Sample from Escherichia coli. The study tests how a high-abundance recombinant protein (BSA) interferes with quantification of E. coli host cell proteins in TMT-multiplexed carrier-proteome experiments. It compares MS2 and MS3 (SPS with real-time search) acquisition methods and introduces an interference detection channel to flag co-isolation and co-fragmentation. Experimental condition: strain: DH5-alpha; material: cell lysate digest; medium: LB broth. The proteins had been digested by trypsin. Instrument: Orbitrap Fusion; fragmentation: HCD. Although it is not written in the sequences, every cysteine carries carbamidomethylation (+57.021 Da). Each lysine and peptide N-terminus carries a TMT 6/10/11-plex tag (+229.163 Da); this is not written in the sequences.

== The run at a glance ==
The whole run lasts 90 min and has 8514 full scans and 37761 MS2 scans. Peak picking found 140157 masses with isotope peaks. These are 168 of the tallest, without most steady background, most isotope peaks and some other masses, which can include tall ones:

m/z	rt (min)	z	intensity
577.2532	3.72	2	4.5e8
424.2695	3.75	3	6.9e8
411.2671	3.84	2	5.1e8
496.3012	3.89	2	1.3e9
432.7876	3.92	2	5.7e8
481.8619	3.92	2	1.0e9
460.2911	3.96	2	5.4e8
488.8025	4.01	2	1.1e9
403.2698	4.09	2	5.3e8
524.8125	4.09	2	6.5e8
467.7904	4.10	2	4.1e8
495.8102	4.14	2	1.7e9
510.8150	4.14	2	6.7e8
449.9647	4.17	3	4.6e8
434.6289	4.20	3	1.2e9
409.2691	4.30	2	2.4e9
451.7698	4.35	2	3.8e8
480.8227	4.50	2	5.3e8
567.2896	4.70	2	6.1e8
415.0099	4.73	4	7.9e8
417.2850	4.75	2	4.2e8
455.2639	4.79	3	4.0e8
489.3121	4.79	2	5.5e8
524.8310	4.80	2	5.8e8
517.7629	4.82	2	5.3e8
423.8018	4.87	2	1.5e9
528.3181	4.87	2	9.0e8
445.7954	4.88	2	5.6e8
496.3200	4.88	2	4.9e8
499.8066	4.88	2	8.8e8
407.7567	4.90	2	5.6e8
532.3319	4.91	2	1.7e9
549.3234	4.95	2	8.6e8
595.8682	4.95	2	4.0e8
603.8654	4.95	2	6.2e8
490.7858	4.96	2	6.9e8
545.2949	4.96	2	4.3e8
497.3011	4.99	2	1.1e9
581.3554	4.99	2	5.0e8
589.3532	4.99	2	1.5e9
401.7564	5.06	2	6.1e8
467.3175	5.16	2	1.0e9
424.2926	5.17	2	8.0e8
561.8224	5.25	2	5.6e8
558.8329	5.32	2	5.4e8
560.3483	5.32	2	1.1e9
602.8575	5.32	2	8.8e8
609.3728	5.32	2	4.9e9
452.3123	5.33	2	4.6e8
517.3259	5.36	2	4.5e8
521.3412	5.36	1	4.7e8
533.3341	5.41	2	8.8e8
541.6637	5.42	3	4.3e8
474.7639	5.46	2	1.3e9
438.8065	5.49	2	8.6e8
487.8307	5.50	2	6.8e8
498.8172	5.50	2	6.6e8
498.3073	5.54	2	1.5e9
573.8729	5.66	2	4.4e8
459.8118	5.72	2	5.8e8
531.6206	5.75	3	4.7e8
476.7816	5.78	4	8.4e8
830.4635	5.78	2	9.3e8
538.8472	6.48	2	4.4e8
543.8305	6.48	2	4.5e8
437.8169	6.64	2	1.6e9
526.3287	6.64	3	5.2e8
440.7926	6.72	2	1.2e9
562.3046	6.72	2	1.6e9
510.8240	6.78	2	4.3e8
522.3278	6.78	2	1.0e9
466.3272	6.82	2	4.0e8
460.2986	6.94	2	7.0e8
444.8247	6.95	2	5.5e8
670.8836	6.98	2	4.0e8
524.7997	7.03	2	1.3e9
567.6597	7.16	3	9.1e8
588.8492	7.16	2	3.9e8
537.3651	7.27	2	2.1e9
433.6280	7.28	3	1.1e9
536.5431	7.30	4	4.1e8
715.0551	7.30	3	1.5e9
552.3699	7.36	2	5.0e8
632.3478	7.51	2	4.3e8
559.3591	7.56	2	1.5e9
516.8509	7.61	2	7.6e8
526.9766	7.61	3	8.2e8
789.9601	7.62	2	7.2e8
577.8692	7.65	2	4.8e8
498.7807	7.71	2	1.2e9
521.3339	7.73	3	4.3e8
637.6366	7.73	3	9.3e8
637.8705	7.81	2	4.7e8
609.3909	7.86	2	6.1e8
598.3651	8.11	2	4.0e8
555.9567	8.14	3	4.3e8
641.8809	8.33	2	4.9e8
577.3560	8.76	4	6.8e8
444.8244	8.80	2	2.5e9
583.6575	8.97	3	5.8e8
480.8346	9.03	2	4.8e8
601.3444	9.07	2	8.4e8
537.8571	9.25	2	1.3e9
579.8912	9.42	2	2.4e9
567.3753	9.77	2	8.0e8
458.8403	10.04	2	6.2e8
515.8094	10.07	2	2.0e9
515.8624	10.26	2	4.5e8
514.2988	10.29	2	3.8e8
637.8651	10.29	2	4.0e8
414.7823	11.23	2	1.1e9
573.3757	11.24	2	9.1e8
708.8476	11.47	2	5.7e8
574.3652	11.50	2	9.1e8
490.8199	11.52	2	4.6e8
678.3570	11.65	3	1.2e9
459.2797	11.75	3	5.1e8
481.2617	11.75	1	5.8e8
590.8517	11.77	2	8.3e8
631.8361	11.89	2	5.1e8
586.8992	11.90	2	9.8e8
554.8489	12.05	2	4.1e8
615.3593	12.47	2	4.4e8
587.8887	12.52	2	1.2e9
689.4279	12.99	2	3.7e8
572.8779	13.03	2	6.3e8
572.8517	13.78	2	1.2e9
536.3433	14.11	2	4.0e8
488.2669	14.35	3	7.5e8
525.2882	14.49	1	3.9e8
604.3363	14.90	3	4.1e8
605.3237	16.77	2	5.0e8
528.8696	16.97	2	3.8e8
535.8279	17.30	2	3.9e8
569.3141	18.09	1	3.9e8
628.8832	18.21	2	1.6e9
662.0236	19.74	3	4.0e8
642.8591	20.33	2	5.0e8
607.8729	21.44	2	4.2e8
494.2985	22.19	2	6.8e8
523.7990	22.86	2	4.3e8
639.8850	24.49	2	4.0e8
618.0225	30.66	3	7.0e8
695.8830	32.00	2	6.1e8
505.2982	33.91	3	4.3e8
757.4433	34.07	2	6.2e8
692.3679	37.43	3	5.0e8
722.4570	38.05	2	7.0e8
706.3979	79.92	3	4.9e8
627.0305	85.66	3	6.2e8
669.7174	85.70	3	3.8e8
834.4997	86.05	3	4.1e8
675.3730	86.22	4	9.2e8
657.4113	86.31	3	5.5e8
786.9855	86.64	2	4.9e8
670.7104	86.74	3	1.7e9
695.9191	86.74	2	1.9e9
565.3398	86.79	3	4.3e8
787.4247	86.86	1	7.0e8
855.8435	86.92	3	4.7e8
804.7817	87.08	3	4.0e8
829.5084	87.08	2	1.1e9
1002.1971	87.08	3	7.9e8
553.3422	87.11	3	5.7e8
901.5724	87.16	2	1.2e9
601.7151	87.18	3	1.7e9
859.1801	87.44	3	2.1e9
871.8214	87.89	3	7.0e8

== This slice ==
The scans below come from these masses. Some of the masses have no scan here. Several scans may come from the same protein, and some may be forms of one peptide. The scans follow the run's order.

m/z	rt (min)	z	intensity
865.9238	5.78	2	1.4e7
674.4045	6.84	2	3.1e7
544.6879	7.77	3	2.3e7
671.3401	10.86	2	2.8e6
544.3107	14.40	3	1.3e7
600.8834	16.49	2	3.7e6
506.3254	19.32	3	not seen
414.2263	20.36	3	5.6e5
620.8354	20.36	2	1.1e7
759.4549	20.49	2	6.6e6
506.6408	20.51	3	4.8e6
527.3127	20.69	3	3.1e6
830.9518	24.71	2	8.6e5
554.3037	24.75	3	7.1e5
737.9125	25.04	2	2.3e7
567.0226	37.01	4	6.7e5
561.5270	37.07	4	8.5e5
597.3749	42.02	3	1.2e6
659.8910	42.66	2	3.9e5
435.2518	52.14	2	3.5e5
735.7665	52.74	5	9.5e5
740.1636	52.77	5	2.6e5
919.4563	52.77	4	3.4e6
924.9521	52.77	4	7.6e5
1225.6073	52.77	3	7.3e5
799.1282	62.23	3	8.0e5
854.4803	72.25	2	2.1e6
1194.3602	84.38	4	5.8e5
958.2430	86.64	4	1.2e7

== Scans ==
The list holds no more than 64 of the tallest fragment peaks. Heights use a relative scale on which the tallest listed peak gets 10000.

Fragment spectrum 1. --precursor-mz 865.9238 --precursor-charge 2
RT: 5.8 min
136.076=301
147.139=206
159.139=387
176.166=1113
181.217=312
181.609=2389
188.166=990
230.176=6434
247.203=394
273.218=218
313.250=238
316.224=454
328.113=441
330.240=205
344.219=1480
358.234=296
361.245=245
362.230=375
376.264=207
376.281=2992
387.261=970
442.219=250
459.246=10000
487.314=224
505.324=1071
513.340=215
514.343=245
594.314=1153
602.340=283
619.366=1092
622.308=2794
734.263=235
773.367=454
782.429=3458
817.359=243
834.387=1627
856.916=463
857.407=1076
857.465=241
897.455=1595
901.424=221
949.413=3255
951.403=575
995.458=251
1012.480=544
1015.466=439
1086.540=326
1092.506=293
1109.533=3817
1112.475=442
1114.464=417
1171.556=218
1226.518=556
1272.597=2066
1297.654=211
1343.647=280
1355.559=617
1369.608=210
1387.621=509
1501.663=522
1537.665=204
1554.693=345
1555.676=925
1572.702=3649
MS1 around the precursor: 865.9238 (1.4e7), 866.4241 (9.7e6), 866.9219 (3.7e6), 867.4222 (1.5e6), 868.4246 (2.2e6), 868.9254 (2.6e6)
Ions assigned: 376.28 y1 | 505.32 y2 | 619.37 y3 | 782.43 y4 | 897.46 y5 | 1012.48 y6 | 1109.53 y7 | 1272.60 y8 | 1387.62 y9 | 344.22 b1 | 459.25 b2 | 622.31 b3 | 834.39 b5 | 949.41 b6 | 1112.48 b7 | 1226.52 b8 | 1355.56 b9 | 487.31 y2-H2O | 602.34 y3-NH3 | 995.46 y6-NH3 | 1092.51 y7-NH3 | 1369.61 y9-H2O | 442.22 b2-NH3 | 817.36 b5-NH3 | 316.22 a1 | 594.31 a3 | 856.92 parent-H2O++ | 857.41 parent-NH3++ | 328.11 internal PDD | 734.26 internal PDDYNE | 136.08 imm(Y)
Likeliest peptide: NDYPDDYNEK (high)
From: Glycerol-3-phosphate transporter (glpT, P08194)

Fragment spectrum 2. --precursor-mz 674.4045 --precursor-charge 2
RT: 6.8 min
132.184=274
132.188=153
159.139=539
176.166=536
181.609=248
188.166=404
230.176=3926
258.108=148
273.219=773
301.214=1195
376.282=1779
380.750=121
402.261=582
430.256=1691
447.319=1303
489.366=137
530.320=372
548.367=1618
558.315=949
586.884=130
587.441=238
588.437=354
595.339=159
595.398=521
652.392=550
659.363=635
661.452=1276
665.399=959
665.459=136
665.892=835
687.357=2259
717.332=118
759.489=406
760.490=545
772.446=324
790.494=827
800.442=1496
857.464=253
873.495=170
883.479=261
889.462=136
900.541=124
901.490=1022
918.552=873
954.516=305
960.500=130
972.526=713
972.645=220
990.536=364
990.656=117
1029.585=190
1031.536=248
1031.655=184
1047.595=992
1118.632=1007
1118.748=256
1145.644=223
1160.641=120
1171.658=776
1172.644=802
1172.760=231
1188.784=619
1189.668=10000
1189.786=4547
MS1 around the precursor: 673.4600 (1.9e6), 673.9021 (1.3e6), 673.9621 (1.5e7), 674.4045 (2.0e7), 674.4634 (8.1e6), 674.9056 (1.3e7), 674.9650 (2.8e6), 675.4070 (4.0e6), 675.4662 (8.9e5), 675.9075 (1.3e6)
Ions assigned: 376.28 y1 | 447.32 y2 | 548.37 y3 | 661.45 y4 | 790.49 y5 | 918.55 y6 | 1047.60 y7 | 301.21 b1 | 430.26 b2 | 558.32 b3 | 687.36 b4 | 800.44 b5 | 901.49 b6 | 972.53 b7 | 900.54 y6-H2O | 1029.59 y7-H2O | 883.48 b6-H2O | 954.52 b7-H2O | 273.22 a1 | 402.26 a2 | 530.32 a3 | 659.36 a4 | 772.45 a5 | 873.50 a6 | 665.40 parent-H2O++ | 665.89 parent-NH3++
Likeliest peptide: AEQELTAK (high)
From: Glycerol-3-phosphate transporter (glpT, P08194)

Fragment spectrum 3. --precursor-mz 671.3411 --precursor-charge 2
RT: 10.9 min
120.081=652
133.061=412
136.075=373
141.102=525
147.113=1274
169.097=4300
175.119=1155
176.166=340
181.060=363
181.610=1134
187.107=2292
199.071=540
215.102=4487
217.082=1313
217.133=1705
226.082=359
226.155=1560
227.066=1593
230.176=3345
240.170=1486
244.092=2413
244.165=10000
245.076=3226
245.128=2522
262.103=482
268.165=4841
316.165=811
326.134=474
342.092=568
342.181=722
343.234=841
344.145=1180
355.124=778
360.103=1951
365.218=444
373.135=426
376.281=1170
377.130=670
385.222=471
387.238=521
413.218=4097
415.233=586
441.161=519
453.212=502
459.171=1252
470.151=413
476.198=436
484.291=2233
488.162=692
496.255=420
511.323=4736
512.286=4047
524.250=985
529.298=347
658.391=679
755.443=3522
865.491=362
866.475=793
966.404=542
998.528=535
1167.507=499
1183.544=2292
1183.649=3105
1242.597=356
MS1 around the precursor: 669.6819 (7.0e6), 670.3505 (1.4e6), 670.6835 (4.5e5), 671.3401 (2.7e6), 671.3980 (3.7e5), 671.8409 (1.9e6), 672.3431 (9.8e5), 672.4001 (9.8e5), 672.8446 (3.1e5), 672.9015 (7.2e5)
Ions assigned: -
Likeliest peptide: unassigned

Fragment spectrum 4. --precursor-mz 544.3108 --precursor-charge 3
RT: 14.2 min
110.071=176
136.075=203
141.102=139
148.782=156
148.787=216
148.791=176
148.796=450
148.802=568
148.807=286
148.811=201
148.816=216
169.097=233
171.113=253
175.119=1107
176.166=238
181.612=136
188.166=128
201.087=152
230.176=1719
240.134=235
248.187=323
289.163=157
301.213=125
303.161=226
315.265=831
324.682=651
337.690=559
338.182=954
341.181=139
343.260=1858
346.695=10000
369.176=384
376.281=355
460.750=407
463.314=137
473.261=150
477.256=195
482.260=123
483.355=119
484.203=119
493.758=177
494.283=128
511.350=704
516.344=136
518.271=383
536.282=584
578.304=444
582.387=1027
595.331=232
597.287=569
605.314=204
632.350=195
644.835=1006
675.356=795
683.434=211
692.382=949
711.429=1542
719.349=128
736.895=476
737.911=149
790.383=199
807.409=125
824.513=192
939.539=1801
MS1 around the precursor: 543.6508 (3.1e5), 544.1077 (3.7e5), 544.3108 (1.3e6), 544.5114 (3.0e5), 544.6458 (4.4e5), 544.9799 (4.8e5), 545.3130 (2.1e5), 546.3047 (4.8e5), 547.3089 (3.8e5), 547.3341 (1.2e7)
Ions assigned: 175.12 y1 | 494.28 y3 | 595.33 y4 | 692.38 y5 | 346.70 y5++ | 807.41 y6 | 460.75 y7++ | 644.84 y11++ | 511.35 b3 | 582.39 b4 | 711.43 b5 | 824.51 b6 | 939.54 b7 | 477.26 y3-NH3 | 578.30 y4-NH3 | 289.16 y4-H2O++ | 675.36 y5-NH3 | 337.69 y5-H2O++ | 338.18 y5-NH3++ | 790.38 y6-NH3 | 141.10 internal PA-CO | 169.10 internal PA | 201.09 internal AE | 240.13 internal PAA | 369.18 internal PAAE | 482.26 internal PAAEI | 518.27 internal PTYR | 597.29 internal PAAEID | 136.08 imm(Y)
Likeliest peptide: LPAAEIDPTYRR (high)
From: Glycerol-3-phosphate transporter (glpT, P08194)

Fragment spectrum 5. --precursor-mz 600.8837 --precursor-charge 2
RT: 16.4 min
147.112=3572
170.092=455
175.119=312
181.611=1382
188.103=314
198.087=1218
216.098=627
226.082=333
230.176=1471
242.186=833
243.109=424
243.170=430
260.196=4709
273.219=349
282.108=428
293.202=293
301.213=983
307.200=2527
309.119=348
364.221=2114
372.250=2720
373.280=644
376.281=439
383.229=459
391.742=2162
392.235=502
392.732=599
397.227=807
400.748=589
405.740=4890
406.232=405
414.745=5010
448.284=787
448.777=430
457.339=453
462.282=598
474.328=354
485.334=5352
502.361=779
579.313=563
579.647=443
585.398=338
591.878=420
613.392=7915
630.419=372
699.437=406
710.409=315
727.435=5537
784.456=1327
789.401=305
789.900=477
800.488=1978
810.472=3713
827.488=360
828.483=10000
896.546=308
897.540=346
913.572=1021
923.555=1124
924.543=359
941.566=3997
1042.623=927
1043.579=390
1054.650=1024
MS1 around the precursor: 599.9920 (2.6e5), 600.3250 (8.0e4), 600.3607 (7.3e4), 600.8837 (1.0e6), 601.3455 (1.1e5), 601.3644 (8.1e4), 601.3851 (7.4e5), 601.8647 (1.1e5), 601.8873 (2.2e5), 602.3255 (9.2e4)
Ions assigned: -
Likeliest peptide: no reliable match

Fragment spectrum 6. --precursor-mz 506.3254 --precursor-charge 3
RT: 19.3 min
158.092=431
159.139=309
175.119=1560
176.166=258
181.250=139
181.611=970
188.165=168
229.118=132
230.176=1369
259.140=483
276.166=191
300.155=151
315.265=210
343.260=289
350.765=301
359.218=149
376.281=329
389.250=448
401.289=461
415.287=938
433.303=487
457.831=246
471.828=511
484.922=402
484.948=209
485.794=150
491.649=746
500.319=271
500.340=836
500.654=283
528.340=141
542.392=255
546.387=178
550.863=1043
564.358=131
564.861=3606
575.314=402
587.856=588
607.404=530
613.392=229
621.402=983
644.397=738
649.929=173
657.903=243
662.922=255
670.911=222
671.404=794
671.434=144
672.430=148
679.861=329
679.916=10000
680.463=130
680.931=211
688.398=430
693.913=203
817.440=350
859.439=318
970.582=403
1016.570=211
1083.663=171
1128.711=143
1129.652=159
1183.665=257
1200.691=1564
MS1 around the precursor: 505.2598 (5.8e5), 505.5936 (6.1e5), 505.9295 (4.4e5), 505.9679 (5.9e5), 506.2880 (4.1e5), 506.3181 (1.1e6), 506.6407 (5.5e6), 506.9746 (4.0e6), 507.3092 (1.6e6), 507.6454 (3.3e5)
Ions assigned: 175.12 y1 | 276.17 y2 | 389.25 y3 | 575.31 y5 | 688.40 y6 | 817.44 y7 | 587.86 y8++ | 343.26 b1 | 350.77 b2++ | 415.29 b3++ | 471.83 b4++ | 500.34 b5++ | 1128.71 b6 | 564.86 b6++ | 621.40 b7++ | 158.09 y1-NH3 | 259.14 y2-NH3 | 662.92 b8-H2O++ | 315.27 a1 | 500.32 parent-H2O+++ | 500.65 parent-NH3+++ | 300.16 internal ELG
Likeliest peptide: LKELGEITR (high)
From: Bifunctional chorismate mutase/prephenate dehydratase (pheA, P0A9J9)

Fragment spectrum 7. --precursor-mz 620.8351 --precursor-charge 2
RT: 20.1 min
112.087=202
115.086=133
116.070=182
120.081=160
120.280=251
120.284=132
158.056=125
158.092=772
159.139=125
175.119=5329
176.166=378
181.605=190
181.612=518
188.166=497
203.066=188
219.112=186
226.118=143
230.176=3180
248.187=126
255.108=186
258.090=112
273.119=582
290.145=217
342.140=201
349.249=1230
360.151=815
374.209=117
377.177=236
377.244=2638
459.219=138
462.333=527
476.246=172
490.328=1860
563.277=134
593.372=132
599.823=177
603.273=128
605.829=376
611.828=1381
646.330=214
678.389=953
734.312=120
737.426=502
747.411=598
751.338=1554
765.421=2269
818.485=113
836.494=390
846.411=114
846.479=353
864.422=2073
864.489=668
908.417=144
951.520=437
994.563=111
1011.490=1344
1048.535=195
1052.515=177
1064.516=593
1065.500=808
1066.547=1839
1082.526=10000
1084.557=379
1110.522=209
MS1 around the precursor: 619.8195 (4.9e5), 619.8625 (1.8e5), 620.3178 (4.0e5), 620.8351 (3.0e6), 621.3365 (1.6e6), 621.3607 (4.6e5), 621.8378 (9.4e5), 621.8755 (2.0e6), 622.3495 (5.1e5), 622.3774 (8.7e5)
Ions assigned: 175.12 y1 | 290.15 y2 | 377.18 y3 | 476.25 y4 | 563.28 y5 | 751.34 y7 | 864.42 y8 | 377.24 b1 | 490.33 b2 | 678.39 b4 | 765.42 b5 | 864.49 b6 | 951.52 b7 | 1066.55 b8 | 158.09 y1-NH3 | 273.12 y2-NH3 | 360.15 y3-NH3 | 459.22 y4-NH3 | 603.27 y6-NH3 | 734.31 y7-NH3 | 846.41 y8-H2O | 747.41 b5-H2O | 846.48 b6-H2O | 1048.54 b8-H2O | 349.25 a1 | 462.33 a2 | 593.37 a3 | 737.43 a5 | 836.49 a6 | 611.83 parent-H2O++ | 203.07 internal SD | 112.09 imm(R-NH3) | 120.08 imm(F)
Likeliest peptide: FIMGSVSDR (high)
From: Glycerol-3-phosphate transporter (glpT, P08194)

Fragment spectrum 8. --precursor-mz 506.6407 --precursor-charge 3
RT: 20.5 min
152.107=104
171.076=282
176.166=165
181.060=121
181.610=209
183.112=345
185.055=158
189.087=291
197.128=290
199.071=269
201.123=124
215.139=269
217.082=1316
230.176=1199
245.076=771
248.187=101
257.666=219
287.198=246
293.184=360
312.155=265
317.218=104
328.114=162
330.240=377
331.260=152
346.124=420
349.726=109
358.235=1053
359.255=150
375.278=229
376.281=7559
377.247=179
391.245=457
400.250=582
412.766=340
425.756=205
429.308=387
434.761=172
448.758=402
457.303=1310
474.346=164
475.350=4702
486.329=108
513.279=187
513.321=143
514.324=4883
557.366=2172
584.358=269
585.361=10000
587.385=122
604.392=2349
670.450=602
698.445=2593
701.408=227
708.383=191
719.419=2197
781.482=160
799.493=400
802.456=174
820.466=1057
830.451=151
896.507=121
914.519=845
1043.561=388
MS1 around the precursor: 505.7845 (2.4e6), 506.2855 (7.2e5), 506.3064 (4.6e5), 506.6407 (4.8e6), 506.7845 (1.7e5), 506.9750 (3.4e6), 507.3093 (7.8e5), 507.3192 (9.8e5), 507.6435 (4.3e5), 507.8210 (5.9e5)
Ions assigned: 376.28 y1 | 475.35 y2 | 604.39 y3 | 719.42 y4 | 820.47 y5 | 287.20 b1 | 358.24 b2 | 457.30 b3 | 514.32 b4 | 585.36 b5 | 698.45 b6 | 799.49 b7 | 914.52 b8 | 1043.56 b9 | 359.26 y1-NH3 | 701.41 y4-H2O | 802.46 y5-H2O | 781.48 b7-H2O | 896.51 b8-H2O | 330.24 a2 | 429.31 a3 | 486.33 a4 | 557.37 a5 | 670.45 a6
Likeliest peptide: GAVGALTDEVK (high)
From: Lactaldehyde reductase (fucO, P0A9S2)

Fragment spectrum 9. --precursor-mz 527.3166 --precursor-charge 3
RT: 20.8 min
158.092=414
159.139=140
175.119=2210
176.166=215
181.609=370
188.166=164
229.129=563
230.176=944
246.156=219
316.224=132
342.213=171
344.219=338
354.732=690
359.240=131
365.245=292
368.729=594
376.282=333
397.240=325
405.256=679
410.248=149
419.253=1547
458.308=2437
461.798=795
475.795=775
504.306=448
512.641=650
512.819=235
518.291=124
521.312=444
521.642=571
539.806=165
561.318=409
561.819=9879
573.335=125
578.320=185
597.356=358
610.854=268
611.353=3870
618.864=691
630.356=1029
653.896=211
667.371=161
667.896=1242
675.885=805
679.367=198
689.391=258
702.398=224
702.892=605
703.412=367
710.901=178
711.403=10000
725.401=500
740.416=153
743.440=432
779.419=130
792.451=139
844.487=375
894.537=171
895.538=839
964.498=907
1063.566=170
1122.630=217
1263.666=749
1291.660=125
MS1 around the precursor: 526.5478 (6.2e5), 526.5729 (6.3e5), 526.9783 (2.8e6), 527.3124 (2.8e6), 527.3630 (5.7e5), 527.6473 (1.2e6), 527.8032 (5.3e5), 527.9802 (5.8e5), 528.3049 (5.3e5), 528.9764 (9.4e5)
Ions assigned: 175.12 y1 | 246.16 y2 | 359.24 y3 | 458.31 y4 | 1122.63 b7 | 561.82 b7++ | 611.35 b8++ | 667.90 b9++ | 703.41 b10++ | 158.09 y1-NH3 | 229.13 y2-NH3 | 342.21 y3-NH3 | 344.22 y6-NH3++ | 521.31 parent-H2O+++ | 521.64 parent-NH3+++
Likeliest peptide: QNFTRFVVLAR (fairly high)
From: Bifunctional chorismate mutase/prephenate dehydratase (pheA, P0A9J9)

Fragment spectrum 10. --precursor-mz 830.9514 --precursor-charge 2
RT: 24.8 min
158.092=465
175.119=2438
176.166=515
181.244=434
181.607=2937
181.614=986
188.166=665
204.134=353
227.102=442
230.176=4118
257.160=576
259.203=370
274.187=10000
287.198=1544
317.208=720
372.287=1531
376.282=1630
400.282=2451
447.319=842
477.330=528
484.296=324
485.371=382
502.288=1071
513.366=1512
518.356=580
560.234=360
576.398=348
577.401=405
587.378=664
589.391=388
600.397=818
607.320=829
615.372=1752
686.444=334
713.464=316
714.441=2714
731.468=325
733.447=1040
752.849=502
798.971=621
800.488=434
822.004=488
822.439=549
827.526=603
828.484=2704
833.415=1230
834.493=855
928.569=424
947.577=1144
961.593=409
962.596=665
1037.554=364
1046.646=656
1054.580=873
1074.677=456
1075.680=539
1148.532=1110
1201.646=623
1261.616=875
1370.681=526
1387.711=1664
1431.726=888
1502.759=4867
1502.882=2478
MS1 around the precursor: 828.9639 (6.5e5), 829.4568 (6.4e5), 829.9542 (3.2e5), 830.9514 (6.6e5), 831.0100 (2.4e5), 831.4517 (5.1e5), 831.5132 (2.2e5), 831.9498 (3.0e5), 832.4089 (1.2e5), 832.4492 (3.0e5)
Ions assigned: 175.12 y1 | 274.19 y2 | 607.32 y5 | 833.42 y7 | 1148.53 y10 | 1261.62 y11 | 400.28 b2 | 513.37 b3 | 600.40 b4 | 714.44 b5 | 828.48 b6 | 1054.58 b8 | 1201.65 b9 | 1387.71 b11 | 158.09 y1-NH3 | 257.16 y2-NH3 | 1037.55 b8-NH3 | 1370.68 b11-NH3 | 372.29 a2 | 485.37 a3 | 686.44 a5 | 800.49 a6 | 822.44 parent-NH3++ | 227.10 internal PE | 560.23 internal PEFAD
Likeliest peptide: GIISNNPEFADVR (high)
From: Lactaldehyde reductase (fucO, P0A9S2)

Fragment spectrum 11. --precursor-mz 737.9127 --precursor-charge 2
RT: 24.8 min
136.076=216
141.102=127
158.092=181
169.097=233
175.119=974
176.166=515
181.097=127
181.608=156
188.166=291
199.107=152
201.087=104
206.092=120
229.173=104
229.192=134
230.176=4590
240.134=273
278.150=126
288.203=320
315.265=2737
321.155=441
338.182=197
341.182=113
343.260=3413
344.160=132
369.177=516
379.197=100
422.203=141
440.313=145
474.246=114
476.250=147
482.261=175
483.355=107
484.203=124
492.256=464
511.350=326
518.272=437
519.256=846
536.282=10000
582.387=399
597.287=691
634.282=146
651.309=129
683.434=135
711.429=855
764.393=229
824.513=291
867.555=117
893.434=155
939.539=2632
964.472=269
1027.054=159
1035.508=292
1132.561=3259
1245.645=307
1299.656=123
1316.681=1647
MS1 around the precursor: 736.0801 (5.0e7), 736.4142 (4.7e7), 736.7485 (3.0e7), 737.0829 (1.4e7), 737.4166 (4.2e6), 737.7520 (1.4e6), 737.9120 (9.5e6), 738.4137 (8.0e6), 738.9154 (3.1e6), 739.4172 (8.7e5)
Compared with scan 4, the neutral mass is about 156.10 Da lighter. The peaks in common include that scan's b4, b5, b6, b7 and y1. Moved by the same mass: scan 4's y3 to 338.18 (y2 here), y5 to 536.28 (y4 here), y6 to 651.31 (y5 here).
Ions assigned: 175.12 y1 | 338.18 y2 | 536.28 y4 | 651.31 y5 | 764.39 y6 | 893.43 y7 | 964.47 y8 | 1035.51 y9 | 1132.56 y10 | 582.39 b4 | 711.43 b5 | 824.51 b6 | 939.54 b7 | 158.09 y1-NH3 | 321.16 y2-NH3 | 422.20 y3-NH3 | 518.27 y4-H2O | 519.26 y4-NH3 | 634.28 y5-NH3 | 141.10 internal PA-CO | 169.10 internal PA | 181.10 internal PT-H2O | 199.11 internal PT | 201.09 internal AE | 240.13 internal PAA | 369.18 internal PAAE | 482.26 internal PAAEI | 597.29 internal PAAEID | 136.08 imm(Y)
Likeliest peptide: LPAAEIDPTYR (high)
From: Glycerol-3-phosphate transporter (glpT, P08194)

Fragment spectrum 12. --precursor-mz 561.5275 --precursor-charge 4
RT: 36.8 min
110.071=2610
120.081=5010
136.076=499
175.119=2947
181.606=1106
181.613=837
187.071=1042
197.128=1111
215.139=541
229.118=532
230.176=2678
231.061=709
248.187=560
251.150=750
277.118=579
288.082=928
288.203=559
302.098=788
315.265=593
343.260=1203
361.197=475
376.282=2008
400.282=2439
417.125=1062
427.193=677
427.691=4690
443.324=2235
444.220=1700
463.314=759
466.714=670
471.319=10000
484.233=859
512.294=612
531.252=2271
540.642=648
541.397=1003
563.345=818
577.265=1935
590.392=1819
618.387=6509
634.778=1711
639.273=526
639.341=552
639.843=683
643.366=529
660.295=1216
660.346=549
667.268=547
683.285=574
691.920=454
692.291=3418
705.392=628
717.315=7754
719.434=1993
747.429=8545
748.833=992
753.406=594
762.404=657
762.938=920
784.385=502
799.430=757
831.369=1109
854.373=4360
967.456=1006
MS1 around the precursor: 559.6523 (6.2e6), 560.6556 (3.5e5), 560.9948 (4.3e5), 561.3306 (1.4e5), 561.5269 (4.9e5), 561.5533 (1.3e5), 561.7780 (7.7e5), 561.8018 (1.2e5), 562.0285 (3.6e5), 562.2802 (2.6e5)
Ions assigned: 175.12 y1 | 444.22 y4 | 531.25 y5 | 660.30 y6 | 717.32 y7 | 854.37 y8 | 427.69 y8++ | 967.46 y9 | 484.23 y9++ | 577.27 y11++ | 634.78 y12++ | 692.29 y13++ | 748.83 y14++ | 618.39 b4 | 747.43 b5 | 427.19 y4-NH3 | 683.29 y13-H2O++ | 187.07 internal GE | 229.12 internal ID | 231.06 internal DD | 251.15 internal LH | 277.12 internal FE | 288.08 internal DDG | 302.10 internal DGE | 417.13 internal DDGE | 110.07 imm(H) | 120.08 imm(F)
Likeliest peptide: IGAFEIDDGELHGESPGDR (high)
From: Uncharacterized protein YebV (yebV, P64503)

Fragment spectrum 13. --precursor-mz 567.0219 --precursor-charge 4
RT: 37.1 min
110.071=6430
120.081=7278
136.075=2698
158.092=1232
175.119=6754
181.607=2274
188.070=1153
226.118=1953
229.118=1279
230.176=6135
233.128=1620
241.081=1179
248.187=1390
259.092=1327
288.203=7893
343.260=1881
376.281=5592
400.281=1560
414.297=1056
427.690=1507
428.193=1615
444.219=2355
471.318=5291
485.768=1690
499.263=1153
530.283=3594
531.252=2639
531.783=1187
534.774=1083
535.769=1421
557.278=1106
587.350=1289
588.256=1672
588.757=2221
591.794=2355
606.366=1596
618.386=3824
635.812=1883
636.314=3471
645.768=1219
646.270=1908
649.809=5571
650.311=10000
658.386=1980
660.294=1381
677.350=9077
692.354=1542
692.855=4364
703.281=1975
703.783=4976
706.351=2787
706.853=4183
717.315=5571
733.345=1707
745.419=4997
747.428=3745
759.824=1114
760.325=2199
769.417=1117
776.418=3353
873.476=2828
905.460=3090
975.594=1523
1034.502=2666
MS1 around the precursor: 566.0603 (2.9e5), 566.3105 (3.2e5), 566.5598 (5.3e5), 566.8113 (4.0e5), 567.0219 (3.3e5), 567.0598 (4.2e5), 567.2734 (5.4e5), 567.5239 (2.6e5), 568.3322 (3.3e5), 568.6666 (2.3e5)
Compared with scan 12, the neutral mass is about 21.98 Da heavier. Shared peaks include scan 12's b4, b5, y1, y4, y5, y6, y7 and y8++. Moved by the same mass, divided by the ion's charge: scan 12's y12++ to 645.77, y13++ to 703.28, y14++ to 759.82.
Ions assigned: 175.12 y1 | 444.22 y4 | 531.25 y5 | 660.29 y6 | 717.32 y7 | 427.69 y8++ | 645.77 y12++ | 703.28 y13++ | 759.82 y14++ | 618.39 b4 | 747.43 b5 | 158.09 y1-NH3 | 110.07 imm(H) | 120.08 imm(F) | 428.19 y8++ iso1 | 646.27 y12++ iso1
Likeliest peptide: IGAFEIDDGELHGESPGDR and a sodium ion in place of a proton (+21.982 Da), position not fixed by the fragments (fairly high)
From: Uncharacterized protein YebV (yebV, P64503)

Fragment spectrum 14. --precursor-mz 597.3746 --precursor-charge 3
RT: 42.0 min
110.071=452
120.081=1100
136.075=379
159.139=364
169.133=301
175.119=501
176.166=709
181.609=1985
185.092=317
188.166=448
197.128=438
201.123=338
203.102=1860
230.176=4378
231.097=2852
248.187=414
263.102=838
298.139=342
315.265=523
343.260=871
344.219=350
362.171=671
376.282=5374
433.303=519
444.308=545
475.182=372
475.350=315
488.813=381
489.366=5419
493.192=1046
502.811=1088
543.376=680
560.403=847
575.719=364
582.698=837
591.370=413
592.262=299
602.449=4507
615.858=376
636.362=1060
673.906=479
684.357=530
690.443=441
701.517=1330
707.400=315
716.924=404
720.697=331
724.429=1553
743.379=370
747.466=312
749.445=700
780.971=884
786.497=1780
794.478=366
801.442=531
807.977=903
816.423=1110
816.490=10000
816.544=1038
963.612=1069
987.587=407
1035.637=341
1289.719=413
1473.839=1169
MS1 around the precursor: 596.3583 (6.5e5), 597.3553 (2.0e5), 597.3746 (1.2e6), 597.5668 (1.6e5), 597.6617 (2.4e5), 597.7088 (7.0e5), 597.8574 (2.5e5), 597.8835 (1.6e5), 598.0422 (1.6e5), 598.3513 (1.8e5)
Ions assigned: 376.28 y1 | 489.37 y2 | 560.40 y3 | 786.50 y5 | 673.91 y10++ | 724.43 y11++ | 343.26 b1 | 444.31 b2 | 543.38 b3 | 690.44 b4 | 747.47 b5 | 502.81 b7++ | 615.86 b9++ | 987.59 b7-NH3 | 315.27 a1 | 591.37 parent-H2O+++ | 298.14 internal PEA | 120.08 imm(F)
Likeliest peptide: LTVFGTRPEAIK (high)
From: UDP-N-acetylglucosamine 2-epimerase (wecB, Q8XAR8)

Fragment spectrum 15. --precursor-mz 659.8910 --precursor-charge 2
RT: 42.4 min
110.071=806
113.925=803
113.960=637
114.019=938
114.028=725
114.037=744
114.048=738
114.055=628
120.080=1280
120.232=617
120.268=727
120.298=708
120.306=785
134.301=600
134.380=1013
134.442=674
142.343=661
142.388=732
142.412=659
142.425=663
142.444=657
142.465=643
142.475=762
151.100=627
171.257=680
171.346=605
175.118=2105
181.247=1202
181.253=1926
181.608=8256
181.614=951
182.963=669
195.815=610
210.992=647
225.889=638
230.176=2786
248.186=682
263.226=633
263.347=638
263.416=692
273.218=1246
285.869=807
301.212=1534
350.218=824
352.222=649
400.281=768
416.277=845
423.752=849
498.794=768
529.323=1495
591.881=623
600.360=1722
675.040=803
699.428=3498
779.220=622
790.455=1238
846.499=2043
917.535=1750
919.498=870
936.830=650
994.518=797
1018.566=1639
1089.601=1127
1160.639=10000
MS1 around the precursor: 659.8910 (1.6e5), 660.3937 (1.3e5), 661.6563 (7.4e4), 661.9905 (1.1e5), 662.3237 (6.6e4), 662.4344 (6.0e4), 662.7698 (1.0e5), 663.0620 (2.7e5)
Ions assigned: 175.12 y1 | 790.46 y7 | 919.50 y8 | 1018.57 y9 | 301.21 b1 | 400.28 b2 | 529.32 b3 | 600.36 b4 | 699.43 b5 | 846.50 b6 | 917.54 b7 | 273.22 a1 | 120.08 imm(F)
Likeliest peptide: AVEAVFALNR (high)
From: Lactaldehyde reductase (fucO, P0A9S2)

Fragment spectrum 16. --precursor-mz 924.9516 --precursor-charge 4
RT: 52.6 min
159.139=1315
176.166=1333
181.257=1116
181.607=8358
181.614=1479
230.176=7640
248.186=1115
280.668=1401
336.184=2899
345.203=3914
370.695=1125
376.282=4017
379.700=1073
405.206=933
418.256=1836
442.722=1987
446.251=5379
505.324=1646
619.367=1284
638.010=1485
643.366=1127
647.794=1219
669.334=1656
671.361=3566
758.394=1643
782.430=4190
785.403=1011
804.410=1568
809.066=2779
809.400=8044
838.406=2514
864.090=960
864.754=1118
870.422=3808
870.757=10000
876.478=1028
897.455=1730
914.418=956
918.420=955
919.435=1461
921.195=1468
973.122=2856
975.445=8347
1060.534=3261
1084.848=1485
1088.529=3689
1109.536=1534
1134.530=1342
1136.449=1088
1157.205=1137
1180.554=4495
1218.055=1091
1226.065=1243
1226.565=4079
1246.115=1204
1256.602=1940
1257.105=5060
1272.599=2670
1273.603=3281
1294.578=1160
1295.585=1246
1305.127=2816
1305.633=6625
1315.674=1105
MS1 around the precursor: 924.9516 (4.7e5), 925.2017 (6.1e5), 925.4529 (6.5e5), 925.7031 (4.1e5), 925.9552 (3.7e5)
Compared with scan 1, the neutral mass is about 1965.94 Da heavier. Recurring here: that scan's y1, y2, y3, y4, y5, y7 and y8.
Ions assigned: 376.28 y1 | 505.32 y2 | 619.37 y3 | 782.43 y4 | 897.46 y5 | 1109.54 y7 | 1272.60 y8 | 1256.60 y16++ | 1305.13 y17++ | 870.42 y17+++ | 345.20 b1 | 446.25 b2 | 671.36 b4 | 758.39 b5 | 918.42 b6 | 975.45 b7 | 1088.53 b8 | 418.26 a2 | 643.37 a4 | 1060.53 a8 | 870.76 y17+++ iso1 | 1257.11 y16++ iso1 | 1273.60 y8 iso1 | 1305.63 y17++ iso1
Likeliest peptide: DTPQSCGLPPIEEYKNDYPDDYNEK with a sodium ion in place of a proton (+21.982 Da) (unlocalised) (fairly high)
From: Glycerol-3-phosphate transporter (glpT, P08194)

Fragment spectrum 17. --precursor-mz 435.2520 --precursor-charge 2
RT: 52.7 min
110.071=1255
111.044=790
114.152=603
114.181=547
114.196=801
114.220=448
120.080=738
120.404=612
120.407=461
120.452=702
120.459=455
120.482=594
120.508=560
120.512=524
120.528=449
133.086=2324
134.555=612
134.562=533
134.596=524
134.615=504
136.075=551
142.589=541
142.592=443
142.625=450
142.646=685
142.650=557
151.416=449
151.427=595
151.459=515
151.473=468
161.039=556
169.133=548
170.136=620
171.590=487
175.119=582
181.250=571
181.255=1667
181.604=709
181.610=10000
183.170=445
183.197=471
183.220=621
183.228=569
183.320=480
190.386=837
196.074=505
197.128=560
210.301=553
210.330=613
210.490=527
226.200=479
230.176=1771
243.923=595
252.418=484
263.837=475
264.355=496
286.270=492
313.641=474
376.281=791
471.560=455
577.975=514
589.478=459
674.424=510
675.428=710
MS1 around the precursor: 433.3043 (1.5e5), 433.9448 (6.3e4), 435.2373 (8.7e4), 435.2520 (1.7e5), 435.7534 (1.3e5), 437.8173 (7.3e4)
Ions assigned: -
Likeliest peptide: no peptide assigned

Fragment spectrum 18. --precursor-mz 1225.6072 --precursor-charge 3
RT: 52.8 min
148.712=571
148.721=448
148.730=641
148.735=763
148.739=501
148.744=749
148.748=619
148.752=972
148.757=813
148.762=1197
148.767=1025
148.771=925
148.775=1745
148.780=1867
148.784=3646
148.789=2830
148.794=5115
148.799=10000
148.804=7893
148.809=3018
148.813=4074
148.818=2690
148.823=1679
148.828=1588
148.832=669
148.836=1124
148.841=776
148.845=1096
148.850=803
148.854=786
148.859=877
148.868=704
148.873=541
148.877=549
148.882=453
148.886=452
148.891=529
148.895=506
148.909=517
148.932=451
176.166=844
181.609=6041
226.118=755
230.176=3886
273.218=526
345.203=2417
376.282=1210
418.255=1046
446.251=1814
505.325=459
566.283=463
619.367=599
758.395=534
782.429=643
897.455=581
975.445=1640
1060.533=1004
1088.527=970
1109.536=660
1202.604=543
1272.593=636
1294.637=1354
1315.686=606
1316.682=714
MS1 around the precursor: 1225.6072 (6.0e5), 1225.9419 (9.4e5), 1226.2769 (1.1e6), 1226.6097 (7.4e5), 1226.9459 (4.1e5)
Compared with scan 16, the neutral mass is about 21.98 Da lighter. Shared peaks include scan 16's b8, y1, y2, y3, y4, y5, y7 and y8.
Ions assigned: 376.28 y1 | 505.33 y2 | 619.37 y3 | 782.43 y4 | 897.46 y5 | 1109.54 y7 | 1272.59 y8 | 345.20 b1 | 446.25 b2 | 758.40 b5 | 975.45 b7 | 1088.53 b8 | 418.26 a2 | 1060.53 a8
Likeliest peptide: DTPQSCGLPPIEEYKNDYPDDYNEK (fairly high)
From: Glycerol-3-phosphate transporter (glpT, P08194)

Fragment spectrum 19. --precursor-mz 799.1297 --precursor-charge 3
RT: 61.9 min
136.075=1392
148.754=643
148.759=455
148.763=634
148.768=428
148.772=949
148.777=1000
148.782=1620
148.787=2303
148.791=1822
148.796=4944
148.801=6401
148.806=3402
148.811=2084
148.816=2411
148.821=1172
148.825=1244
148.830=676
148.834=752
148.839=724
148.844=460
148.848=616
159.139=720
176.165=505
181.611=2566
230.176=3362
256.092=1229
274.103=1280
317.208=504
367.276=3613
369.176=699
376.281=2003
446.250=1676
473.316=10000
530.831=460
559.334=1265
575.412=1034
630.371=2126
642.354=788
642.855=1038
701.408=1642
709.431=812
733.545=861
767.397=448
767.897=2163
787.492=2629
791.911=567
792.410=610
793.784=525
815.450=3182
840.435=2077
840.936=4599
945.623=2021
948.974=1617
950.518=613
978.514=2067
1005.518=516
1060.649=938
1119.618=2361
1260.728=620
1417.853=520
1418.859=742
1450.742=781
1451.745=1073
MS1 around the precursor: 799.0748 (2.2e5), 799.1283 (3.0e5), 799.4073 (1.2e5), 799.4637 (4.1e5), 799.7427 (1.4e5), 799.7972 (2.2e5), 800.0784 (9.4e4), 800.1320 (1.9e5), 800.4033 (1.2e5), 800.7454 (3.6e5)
Ions assigned: 376.28 y1 | 733.55 y2 | 367.28 y2++ | 945.62 y4 | 473.32 y4++ | 1060.65 y5 | 530.83 y5++ | 1417.85 y8 | 709.43 y8++ | 317.21 b1 | 446.25 b2 | 559.33 b3 | 630.37 b4 | 701.41 b5 | 815.45 b6 | 978.51 b7 | 1450.74 b11 | 950.52 a7 | 136.08 imm(Y) | 1418.86 y8 iso1 | 1451.75 b11 iso1
Likeliest peptide: SELAANYPFIDPDKK (high)
From: UDP-N-acetylglucosamine 2-epimerase (wecB, Q8XAR8)

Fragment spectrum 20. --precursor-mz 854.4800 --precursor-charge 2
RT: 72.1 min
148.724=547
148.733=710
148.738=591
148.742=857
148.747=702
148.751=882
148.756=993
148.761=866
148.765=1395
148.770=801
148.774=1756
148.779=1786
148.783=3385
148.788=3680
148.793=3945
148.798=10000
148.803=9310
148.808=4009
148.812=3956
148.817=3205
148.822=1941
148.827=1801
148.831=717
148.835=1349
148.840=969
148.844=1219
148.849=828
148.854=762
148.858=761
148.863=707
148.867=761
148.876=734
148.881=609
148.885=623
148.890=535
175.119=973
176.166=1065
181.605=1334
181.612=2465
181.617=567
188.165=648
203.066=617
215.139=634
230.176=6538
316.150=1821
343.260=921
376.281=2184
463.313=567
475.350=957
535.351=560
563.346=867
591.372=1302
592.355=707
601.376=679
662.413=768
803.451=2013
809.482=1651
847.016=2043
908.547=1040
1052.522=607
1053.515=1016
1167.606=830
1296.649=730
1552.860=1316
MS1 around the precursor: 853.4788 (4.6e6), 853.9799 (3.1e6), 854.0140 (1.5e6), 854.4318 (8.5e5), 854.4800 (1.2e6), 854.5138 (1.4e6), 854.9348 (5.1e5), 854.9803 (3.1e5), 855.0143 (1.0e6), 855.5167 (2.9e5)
Ions assigned: -
Likeliest peptide: no confident match

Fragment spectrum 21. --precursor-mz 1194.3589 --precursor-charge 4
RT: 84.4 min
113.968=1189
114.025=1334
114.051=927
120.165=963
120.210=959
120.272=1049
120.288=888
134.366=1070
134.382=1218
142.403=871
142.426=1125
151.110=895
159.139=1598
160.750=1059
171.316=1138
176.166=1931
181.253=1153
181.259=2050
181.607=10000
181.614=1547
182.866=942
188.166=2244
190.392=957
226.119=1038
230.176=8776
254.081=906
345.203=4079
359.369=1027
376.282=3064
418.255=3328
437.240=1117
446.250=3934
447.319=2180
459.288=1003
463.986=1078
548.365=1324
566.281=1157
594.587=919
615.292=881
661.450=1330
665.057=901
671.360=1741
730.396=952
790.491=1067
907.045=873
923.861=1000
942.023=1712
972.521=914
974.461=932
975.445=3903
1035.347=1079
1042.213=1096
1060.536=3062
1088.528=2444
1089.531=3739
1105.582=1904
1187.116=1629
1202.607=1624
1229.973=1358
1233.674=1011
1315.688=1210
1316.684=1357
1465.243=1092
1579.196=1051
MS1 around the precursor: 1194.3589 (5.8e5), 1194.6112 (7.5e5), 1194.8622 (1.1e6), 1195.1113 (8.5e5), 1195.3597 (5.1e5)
Relative to scan 18, this peptide measures about 1099.61 Da heavier. Recurring here: scan 18's b1, b2, b7, b8 and y1.
Ions assigned: 376.28 y1 | 447.32 y2 | 548.37 y3 | 661.45 y4 | 790.49 y5 | 345.20 b1 | 446.25 b2 | 671.36 b4 | 975.45 b7 | 1088.53 b8 | 418.26 a2 | 1060.54 a8 | 437.24 internal PPIE
Likeliest peptide: DTPQSCGLPPIEEYKNDYPDDYNEKAEQELTAK (fairly high)
From: Glycerol-3-phosphate transporter (glpT, P08194)

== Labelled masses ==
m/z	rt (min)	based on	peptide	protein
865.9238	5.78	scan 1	NDYPDDYNEK	glpT
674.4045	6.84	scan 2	AEQELTAK	glpT
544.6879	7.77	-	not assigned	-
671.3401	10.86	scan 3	not assigned	-
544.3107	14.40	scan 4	LPAAEIDPTYRR	glpT
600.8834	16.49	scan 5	not assigned	-
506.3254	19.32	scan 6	LKELGEITR	pheA
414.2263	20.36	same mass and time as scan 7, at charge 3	FIMGSVSDR	glpT
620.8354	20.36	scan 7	FIMGSVSDR	glpT
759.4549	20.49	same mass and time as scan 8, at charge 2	GAVGALTDEVK	fucO
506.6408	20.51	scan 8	GAVGALTDEVK	fucO
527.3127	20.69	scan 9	QNFTRFVVLAR	pheA
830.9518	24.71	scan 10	GIISNNPEFADVR	fucO
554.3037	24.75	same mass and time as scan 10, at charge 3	GIISNNPEFADVR	fucO
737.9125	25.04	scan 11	LPAAEIDPTYR	glpT
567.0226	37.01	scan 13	IGAFEIDDGELHGESPGDR with a sodium ion in place of a proton (+21.982 Da) (unlocalised)	yebV
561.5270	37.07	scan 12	IGAFEIDDGELHGESPGDR	yebV
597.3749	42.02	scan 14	LTVFGTRPEAIK	wecB
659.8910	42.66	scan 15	AVEAVFALNR	fucO
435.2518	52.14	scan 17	not assigned	-
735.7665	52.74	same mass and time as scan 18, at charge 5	DTPQSCGLPPIEEYKNDYPDDYNEK	glpT
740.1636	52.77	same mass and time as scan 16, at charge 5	DTPQSCGLPPIEEYKNDYPDDYNEK plus a sodium ion in place of a proton (+21.982 Da), site not determined	glpT
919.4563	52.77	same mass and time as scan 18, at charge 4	DTPQSCGLPPIEEYKNDYPDDYNEK	glpT
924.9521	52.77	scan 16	DTPQSCGLPPIEEYKNDYPDDYNEK with a sodium ion in place of a proton (+21.982 Da); the site is not settled	glpT
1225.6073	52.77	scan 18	DTPQSCGLPPIEEYKNDYPDDYNEK	glpT
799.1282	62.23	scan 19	SELAANYPFIDPDKK	wecB
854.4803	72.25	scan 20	not assigned	-
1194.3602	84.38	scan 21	DTPQSCGLPPIEEYKNDYPDDYNEKAEQELTAK	glpT
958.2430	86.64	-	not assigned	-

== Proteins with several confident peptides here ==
- Scans 1, 2, 4, 7, 11, 16, 18 and 21: 7 peptides of Glycerol-3-phosphate transporter (glpT, P08194). These scans cover residues 14-25, 81-89 and 210-242 of its 452 residues.
- Scans 6 and 9: 2 peptides of Bifunctional chorismate mutase/prephenate dehydratase (pheA, P0A9J9). These scans cover residues 275-285 and 359-367 of its 386 residues.
- Scans 8, 10 and 15: 3 peptides of Lactaldehyde reductase (fucO, P0A9S2). These scans cover residues 16-26, 107-119 and 322-331 of its 382 residues.
- Scans 14 and 19: 2 peptides of UDP-N-acetylglucosamine 2-epimerase (wecB, Q8XAR8). These scans cover residues 4-15 and 192-206 of its 376 residues.